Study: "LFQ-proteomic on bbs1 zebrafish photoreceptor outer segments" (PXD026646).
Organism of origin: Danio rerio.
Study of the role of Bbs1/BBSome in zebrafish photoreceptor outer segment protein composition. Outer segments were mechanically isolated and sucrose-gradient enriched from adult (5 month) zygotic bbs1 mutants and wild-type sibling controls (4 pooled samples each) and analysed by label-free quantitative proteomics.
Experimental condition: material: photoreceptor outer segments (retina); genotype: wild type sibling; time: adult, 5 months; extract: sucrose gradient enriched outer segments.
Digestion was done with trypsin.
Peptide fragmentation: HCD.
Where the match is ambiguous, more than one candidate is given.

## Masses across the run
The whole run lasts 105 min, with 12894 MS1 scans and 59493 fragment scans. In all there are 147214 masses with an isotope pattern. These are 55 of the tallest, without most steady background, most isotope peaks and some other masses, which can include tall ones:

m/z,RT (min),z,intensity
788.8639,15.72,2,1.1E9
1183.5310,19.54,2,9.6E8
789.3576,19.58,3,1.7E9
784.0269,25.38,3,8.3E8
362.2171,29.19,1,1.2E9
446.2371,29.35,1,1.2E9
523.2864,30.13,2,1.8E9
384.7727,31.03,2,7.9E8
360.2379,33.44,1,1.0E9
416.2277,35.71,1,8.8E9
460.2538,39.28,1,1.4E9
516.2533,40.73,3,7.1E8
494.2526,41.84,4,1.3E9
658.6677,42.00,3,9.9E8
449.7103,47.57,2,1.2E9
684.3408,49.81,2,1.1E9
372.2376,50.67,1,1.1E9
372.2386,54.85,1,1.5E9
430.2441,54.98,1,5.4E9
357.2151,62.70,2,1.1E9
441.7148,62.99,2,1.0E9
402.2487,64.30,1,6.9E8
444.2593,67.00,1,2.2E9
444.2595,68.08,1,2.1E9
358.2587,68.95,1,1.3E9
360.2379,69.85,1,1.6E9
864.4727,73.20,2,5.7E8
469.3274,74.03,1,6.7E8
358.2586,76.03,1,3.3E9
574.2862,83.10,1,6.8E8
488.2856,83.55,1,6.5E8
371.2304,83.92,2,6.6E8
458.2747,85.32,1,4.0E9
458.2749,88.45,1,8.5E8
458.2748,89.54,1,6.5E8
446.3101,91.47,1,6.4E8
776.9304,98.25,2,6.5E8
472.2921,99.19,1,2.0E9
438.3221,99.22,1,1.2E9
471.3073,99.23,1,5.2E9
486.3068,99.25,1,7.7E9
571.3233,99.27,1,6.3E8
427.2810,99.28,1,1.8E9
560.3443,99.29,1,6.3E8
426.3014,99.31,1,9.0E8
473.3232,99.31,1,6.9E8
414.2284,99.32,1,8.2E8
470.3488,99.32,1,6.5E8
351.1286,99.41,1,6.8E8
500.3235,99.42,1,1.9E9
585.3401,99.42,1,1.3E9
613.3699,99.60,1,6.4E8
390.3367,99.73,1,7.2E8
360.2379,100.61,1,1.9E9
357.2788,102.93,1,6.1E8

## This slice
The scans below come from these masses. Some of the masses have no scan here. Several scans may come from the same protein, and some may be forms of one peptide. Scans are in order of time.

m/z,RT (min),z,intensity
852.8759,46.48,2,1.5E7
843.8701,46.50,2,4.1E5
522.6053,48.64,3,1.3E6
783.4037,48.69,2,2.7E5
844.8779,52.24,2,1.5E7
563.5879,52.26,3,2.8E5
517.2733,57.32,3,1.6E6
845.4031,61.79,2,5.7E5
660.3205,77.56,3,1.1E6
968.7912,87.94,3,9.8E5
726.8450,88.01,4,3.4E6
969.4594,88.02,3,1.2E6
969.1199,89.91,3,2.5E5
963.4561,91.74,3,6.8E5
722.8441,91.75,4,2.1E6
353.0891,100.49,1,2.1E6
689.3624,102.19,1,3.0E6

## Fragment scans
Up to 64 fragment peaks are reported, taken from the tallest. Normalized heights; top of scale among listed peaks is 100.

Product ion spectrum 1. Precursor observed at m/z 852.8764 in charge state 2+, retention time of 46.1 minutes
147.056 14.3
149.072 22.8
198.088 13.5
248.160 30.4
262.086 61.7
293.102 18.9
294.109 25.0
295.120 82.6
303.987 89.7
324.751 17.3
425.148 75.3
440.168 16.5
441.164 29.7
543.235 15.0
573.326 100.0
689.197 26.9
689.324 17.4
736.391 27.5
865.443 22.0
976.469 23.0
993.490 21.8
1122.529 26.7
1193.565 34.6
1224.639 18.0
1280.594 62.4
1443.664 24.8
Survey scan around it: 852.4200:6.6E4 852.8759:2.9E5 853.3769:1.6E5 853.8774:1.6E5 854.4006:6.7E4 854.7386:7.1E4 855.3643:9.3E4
Fragment matches:
| m/z | ion |
|---|---|
| 198.088 | b2-CH4SO |
| 248.160 | y2 |
| 262.086 | b2 |
| 425.148 | b3 |
| 573.326 | y5 |
| 736.391 | y6 |
| 976.469 | y8-NH3 |
| 993.490 | y8 |
| 1122.529 | y9 |
| 1193.565 | y10 |
| 1280.594 | y11 |
| 1443.664 | y12 |
Peptide: M[+15.9949]NYSAEQEYPDLTK, almost certain, 99%

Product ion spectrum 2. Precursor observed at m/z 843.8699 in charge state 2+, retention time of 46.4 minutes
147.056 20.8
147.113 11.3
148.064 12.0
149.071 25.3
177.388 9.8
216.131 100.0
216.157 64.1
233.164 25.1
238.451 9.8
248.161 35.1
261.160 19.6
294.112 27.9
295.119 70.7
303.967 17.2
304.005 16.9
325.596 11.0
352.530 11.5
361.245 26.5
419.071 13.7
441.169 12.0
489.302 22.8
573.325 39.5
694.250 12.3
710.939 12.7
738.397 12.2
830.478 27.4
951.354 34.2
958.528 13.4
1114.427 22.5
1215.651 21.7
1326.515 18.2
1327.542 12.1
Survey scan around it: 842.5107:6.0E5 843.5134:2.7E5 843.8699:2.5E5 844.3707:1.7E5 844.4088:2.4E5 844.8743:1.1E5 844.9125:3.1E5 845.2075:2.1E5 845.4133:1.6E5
Fragment matches:
| m/z | ion |
|---|---|
| 147.113 | y1 |
| 248.161 | y2 |
| 361.245 | y3 |
| 573.325 | y5 |
| 694.250 | b6 |
| 951.354 | b8 |
| 1114.427 | b9 |
Peptide: M[+15.9949]NYS[-18.0106]AEQEYPDLTK, less likely, 15%; or M[+15.9949]NYSAE[-18.0106]QEYPDLTK, less likely, 15%; or M[+15.9949]NYSAEQE[-18.0106]YPDLTK, less likely, 5%
Positional isomers that this scan does not fully resolve.

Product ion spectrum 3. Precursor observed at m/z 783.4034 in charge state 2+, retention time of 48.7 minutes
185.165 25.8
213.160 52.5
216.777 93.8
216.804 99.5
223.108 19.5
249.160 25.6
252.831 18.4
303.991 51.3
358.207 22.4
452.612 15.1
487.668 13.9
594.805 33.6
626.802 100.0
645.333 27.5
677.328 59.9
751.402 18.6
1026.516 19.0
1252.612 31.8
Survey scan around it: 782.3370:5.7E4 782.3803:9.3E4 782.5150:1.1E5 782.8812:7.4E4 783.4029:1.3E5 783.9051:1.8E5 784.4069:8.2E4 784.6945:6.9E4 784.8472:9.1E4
Fragment matches:
| m/z | ion |
|---|---|
| 185.165 | a2 |
| 213.160 | b2 |
| 594.805 | y10-CH4SO 2+ |
| 626.802 | y10 2+ |
| 645.333 | y11-CH4SO 2+ |
| 677.328 | y11 2+ |
| 751.402 | parent-CH4SO 2+ |
| 1026.516 | y8 |
| 1252.612 | y10 |
Peptide: VLTPEM[+15.9949]YANLRDK, highly likely, 90%

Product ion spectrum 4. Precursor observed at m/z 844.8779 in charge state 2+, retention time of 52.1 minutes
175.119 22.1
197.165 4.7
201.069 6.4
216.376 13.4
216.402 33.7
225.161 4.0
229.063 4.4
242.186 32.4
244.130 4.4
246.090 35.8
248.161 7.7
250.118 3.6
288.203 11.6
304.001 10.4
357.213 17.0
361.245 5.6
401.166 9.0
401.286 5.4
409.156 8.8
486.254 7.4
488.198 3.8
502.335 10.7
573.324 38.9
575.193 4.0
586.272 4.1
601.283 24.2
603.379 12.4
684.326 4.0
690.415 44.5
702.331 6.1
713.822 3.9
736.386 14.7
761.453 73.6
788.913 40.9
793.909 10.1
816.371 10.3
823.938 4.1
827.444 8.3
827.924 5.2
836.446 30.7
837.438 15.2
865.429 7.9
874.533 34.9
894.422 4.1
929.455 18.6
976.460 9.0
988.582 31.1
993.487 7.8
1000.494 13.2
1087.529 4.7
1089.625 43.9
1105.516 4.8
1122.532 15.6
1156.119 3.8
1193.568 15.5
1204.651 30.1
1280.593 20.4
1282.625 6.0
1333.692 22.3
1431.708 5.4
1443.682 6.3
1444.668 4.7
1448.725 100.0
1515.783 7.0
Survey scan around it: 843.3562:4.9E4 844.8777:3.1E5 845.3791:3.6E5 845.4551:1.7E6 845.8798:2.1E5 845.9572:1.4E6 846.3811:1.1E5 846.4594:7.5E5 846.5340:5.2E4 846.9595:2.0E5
Compared with scan 1, the neutral mass is about 16.00 Da lighter. Recurring here: scan 1's y2, y5, y6, y8, y9, y10 and y11. Shifted by that mass: that scan's b2 to 246.090, b3 to 409.156.
Fragment matches:
| m/z | ion |
|---|---|
| 229.063 | b2-NH3 |
| 246.090 | b2 |
| 248.161 | y2 |
| 361.245 | y3 |
| 409.156 | b3 |
| 573.324 | y5 |
| 713.822 | y12-NH3 2+ |
| 736.386 | y6 |
| 865.429 | y7 |
| 976.460 | y8-NH3 |
| 993.487 | y8 |
| 1122.532 | y9 |
| 1193.568 | y10 |
| 1280.593 | y11 |
Peptide: MNYSAEQEYPDLTK, almost certain, 99%
Likely interfering peptide: LKDEDTNLASTTIIR [z=2] - y1 175.119, b2 242.186, y2 288.203, b3 357.213, y3 401.286, b4 486.254, y4 502.335, b5 601.283, y5 603.379, y6 690.415, b6 702.331, y7 761.453, b7 816.371, y8 874.533, b8 929.455, y9 988.582, b9 1000.494, b10 1087.529, y10 1089.625, y11 1204.651, y12 1333.692, y13 1448.725, b14 1515.783

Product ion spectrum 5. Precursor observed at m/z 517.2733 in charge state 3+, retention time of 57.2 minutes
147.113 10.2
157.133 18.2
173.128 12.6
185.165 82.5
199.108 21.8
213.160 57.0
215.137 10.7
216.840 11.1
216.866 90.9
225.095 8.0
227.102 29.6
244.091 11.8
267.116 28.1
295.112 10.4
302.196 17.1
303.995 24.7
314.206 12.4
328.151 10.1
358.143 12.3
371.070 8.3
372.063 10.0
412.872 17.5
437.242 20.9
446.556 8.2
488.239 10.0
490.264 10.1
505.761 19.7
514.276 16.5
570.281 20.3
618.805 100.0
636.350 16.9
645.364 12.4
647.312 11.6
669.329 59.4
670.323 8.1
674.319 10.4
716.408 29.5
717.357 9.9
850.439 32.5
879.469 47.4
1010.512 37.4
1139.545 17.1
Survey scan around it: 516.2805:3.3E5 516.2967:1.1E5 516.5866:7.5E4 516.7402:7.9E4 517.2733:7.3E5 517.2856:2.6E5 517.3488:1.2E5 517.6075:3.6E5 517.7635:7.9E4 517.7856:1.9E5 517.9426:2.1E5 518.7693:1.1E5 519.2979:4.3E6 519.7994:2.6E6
Relative to scan 3, the neutral mass is about 15.99 Da lighter. Recurring here: that scan's b2. Moved by the same mass, divided by the ion's charge: scan 3's y8 to 1010.512, y10 2+ to 618.805, y11 2+ to 669.329.
Fragment matches:
| m/z | ion |
|---|---|
| 147.113 | y1 |
| 185.165 | a2 |
| 199.108 | internal-TP |
| 213.160 | b2 |
| 215.137 | internal-LT |
| 227.102 | internal-PE |
| 267.116 | internal-MY-CO |
| 295.112 | internal-MY |
| 314.206 | b3 |
| 328.151 | internal-TPE |
| 358.143 | internal-PEM |
| 412.872 | y10 3+ |
| 446.556 | y11 3+ |
| 505.761 | y8 2+ |
| 570.281 | y9 2+ |
| 618.805 | y10 2+ |
| 645.364 | y5 |
| 669.329 | y11 2+ |
| 716.408 | y6 |
| 717.357 | y12-NH3 2+ |
| 879.469 | y7 |
| 1010.512 | y8 |
| 1139.545 | y9 |
Peptide: VLTPEMYANLRDK, almost certain, 99%

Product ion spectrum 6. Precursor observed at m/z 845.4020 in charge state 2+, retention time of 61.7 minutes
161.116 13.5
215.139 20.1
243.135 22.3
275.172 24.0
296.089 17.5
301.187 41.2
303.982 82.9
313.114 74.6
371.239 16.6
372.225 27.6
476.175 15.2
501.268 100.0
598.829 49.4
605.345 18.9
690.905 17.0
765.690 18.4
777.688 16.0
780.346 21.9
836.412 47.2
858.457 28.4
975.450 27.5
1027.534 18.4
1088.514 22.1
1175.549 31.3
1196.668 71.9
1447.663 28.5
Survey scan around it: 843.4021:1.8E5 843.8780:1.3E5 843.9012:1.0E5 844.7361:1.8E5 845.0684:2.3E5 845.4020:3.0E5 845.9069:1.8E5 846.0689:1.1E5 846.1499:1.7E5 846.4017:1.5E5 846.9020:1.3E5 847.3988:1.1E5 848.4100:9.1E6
Fragment matches:
| m/z | ion |
|---|---|
| 215.139 | a2 |
| 243.135 | b2 |
| 275.172 | y2 |
| 501.268 | y4 |
| 780.346 | y14-NH3 2+ |
| 836.412 | parent-H2O 2+ |
| 975.450 | y8 |
| 1088.514 | y9 |
| 1175.549 | y10 |
| 1447.663 | y13 |
Peptide: LESGQSIDDLMPEQK, highly likely, 90%

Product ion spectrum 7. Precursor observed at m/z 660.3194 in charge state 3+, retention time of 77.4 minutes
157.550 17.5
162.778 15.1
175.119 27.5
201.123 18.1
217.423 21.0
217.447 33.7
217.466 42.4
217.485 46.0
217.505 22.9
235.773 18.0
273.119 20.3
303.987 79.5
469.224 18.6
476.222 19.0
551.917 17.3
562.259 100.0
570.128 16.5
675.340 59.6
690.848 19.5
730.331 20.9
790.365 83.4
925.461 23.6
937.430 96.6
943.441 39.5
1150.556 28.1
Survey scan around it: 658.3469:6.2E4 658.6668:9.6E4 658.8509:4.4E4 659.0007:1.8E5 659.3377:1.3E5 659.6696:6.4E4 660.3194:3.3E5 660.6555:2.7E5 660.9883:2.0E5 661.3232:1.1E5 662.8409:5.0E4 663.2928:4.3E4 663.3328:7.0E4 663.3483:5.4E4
Fragment matches:
| m/z | ion |
|---|---|
| 175.119 | y1 |
| 201.123 | internal-IS |
| 273.119 | b4 |
| 469.224 | y8 2+ |
| 562.259 | y5 |
| 675.340 | y6 |
| 730.331 | b9 |
| 790.365 | y7 |
| 937.430 | y8 |
| 943.441 | b12 |
| 1150.556 | y11 |
Peptide: GTGGVDTAAVGGVFDISNADR, highly likely, 90%

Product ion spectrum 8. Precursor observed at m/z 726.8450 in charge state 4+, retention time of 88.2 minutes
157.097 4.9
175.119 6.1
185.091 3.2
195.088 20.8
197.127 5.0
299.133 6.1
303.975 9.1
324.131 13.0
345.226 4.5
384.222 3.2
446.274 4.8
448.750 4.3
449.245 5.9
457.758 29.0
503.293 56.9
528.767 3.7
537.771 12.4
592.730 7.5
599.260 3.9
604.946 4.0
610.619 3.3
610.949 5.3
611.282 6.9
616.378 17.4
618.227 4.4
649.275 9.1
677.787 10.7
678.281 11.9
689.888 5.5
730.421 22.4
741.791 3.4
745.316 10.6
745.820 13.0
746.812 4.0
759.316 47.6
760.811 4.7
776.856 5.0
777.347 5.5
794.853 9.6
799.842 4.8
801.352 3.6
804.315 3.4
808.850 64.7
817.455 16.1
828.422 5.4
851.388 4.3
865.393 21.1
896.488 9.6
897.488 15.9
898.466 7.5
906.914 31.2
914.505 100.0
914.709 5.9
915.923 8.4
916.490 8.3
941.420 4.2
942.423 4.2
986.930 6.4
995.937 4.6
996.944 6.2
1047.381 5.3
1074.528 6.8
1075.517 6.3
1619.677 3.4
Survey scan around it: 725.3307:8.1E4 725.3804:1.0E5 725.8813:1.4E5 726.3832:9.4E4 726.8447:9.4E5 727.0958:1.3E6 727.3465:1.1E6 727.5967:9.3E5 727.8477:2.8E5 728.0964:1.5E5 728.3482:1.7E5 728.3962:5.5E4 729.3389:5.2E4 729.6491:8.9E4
Fragment matches:
| m/z | ion |
|---|---|
| 157.097 | internal-PS-CO |
| 175.119 | y1 |
| 185.091 | internal-PS |
| 195.088 | b2 |
| 299.133 | internal-PSN |
| 324.131 | b3 |
| 345.226 | y3 |
| 446.274 | y4 |
| 448.750 | y9-H2O 2+ |
| 449.245 | y9-NH3 2+ |
| 457.758 | y9 2+ |
| 503.293 | y5 |
| 528.767 | y10-H2O 2+ |
| 537.771 | y10 2+ |
| 592.730 | b9 2+ |
| 610.949 | b15 3+ |
| 611.282 | b15 3+ iso1 |
| 616.378 | y6 |
| 618.227 | b5 |
| 649.275 | b10 2+ |
| 677.787 | b11 2+ |
| 730.421 | y7 |
| 759.316 | b12 2+ |
| 799.842 | b13-H2O 2+ |
| 801.352 | b20 3+ |
| 804.315 | b6 |
| 808.850 | b13 2+ |
| 817.455 | y8 |
| 865.393 | b14 2+ |
| 896.488 | y9-H2O |
| 897.488 | y9-NH3 |
| 906.914 | b15-H2O 2+ |
| 914.505 | y9 |
| 915.923 | b15 2+ |
| 986.930 | b16-H2O 2+ |
| 995.937 | b16 2+ |
| 1074.528 | y10 |
Peptide: GHEFM[+15.9949]WNEHLGYVLTC[+57.0215]PSNLGTGLR, almost certain, 99%

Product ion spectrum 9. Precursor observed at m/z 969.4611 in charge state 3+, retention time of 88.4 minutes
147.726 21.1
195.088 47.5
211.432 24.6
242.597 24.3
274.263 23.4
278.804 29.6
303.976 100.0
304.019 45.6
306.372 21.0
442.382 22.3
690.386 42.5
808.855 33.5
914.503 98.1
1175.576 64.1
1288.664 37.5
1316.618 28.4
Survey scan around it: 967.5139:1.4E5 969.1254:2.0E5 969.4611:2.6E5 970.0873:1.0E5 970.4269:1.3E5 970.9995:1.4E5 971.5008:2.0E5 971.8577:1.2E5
Fragment matches:
| m/z | ion |
|---|---|
| 195.088 | b2 |
| 808.855 | b13 2+ |
| 914.503 | y9 |
| 1175.576 | y11 |
| 1288.664 | y12 |
Peptide: GHEFM[+15.9949]WNEHLGYVLTC[+57.0215]PSNLGTGLR with an M+2 precursor, about even, 60%

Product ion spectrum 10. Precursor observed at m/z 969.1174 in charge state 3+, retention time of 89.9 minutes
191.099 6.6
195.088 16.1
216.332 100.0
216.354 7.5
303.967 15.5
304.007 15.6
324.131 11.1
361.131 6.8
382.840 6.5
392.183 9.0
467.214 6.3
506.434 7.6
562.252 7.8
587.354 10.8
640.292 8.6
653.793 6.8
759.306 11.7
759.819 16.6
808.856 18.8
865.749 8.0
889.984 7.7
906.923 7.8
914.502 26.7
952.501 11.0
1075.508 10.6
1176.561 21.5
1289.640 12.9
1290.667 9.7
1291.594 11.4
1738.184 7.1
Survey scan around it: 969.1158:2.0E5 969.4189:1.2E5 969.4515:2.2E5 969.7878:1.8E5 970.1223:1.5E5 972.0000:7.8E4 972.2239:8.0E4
Against scan 8, the neutral mass is about 0.98 Da heavier. The peaks in common include that scan's b2, b3, b12 2+ and b13 2+. Shifted by that mass: scan 8's y10 to 1075.508.
Fragment matches:
| m/z | ion |
|---|---|
| 195.088 | b2 |
| 324.131 | b3 |
| 759.306 | b12 2+ |
| 808.856 | b13 2+ |
| 906.923 | b15-H2O 2+ |
| 1075.508 | y10 |
| 1176.561 | y11 |
| 1289.640 | y12 |
| 1291.594 | y22 2+ |
Peptide: GHEFM[+15.9949]WNEHLGYVLTC[+57.0215]PSN[+0.9840]LGTGLR, about even, 55%

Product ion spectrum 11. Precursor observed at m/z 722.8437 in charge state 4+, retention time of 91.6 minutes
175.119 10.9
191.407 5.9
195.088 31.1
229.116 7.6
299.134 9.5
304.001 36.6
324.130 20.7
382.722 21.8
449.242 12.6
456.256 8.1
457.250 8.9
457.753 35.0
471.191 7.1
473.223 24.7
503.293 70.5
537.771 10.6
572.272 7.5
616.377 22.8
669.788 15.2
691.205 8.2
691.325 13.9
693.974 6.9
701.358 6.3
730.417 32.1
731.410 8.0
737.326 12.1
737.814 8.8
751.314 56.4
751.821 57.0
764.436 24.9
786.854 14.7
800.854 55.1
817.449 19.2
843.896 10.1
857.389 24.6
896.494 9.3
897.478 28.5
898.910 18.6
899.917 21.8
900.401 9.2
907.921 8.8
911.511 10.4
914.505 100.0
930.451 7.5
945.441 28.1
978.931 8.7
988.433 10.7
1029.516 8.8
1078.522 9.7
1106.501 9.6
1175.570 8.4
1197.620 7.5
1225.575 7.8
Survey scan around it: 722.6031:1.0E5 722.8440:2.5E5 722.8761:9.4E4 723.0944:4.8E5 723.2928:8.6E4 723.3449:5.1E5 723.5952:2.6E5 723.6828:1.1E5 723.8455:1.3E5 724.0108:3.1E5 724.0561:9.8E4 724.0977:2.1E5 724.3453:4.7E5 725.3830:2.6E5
Compared with scan 8, the neutral mass is about 16.01 Da lighter. The peaks in common include that scan's y1, y5, y6, y7, y8, y9, y9 2+ and y10 2+. Moved by the same mass, divided by the ion's charge: that scan's b11 2+ to 669.788, b12 2+ to 751.314, b13 2+ to 800.854, b14 2+ to 857.389, b15 2+ to 907.921.
Fragment matches:
| m/z | ion |
|---|---|
| 175.119 | y1 |
| 195.088 | b2 |
| 299.134 | internal-PSN |
| 324.130 | b3 |
| 449.242 | y9-NH3 2+ |
| 457.753 | y9 2+ |
| 471.191 | b4 |
| 503.293 | y5 |
| 537.771 | y10 2+ |
| 616.377 | y6 |
| 669.788 | b11 2+ |
| 730.417 | y7 |
| 751.314 | b12 2+ |
| 751.821 | b12 2+ iso1 |
| 800.854 | b13 2+ |
| 817.449 | y8 |
| 857.389 | b14 2+ |
| 896.494 | y9-H2O |
| 897.478 | y9-NH3 |
| 898.910 | b15-H2O 2+ |
| 907.921 | b15 2+ |
| 914.505 | y9 |
| 978.931 | b16-H2O 2+ |
| 1175.570 | y11 |
Peptide: GHEFMWNEHLGYVLTC[+57.0215]PSNLGTGLR, almost certain, 99%

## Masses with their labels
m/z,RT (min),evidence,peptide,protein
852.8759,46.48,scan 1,M[+15.9949]NYSAEQEYPDLTK,ckbb
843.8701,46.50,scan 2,M[+15.9949]NYS[-18.0106]AEQEYPDLTK (only a guess),"ckbb, if the peptide is right"
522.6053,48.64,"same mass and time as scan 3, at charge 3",VLTPEM[+15.9949]YANLRDK,ckbb
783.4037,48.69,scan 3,VLTPEM[+15.9949]YANLRDK,ckbb
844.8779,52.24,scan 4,MNYSAEQEYPDLTK,ckbb
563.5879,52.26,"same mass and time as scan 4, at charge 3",MNYSAEQEYPDLTK,ckbb
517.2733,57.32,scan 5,VLTPEMYANLRDK,ckbb
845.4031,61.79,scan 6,LESGQSIDDLMPEQK,ckbb
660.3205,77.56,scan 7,GTGGVDTAAVGGVFDISNADR,ckbb
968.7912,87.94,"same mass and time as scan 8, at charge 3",GHEFM[+15.9949]WNEHLGYVLTC[+57.0215]PSNLGTGLR,ckbb
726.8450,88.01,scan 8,GHEFM[+15.9949]WNEHLGYVLTC[+57.0215]PSNLGTGLR,ckbb
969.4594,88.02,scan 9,GHEFM[+15.9949]WNEHLGYVLTC[+57.0215]PSNLGTGLR with an M+2 precursor (uncertain),"ckbb, if the peptide is right"
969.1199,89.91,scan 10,GHEFM[+15.9949]WNEHLGYVLTC[+57.0215]PSN[+0.9840]LGTGLR (uncertain),"ckbb, if the peptide is right"
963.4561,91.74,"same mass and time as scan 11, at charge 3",GHEFMWNEHLGYVLTC[+57.0215]PSNLGTGLR,ckbb
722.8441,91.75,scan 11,GHEFMWNEHLGYVLTC[+57.0215]PSNLGTGLR,ckbb
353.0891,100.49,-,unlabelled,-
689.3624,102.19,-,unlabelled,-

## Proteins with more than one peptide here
- Scans 1, 3, 4, 5, 6, 7, 8 and 11: 5 peptides of creatine kinase (ckbb, Q8AY63). These scans cover residues 12-25, 33-45, 268-292, 321-341 and 367-381 of its 381 residues. Scans 2, 9 and 10 may belong here too.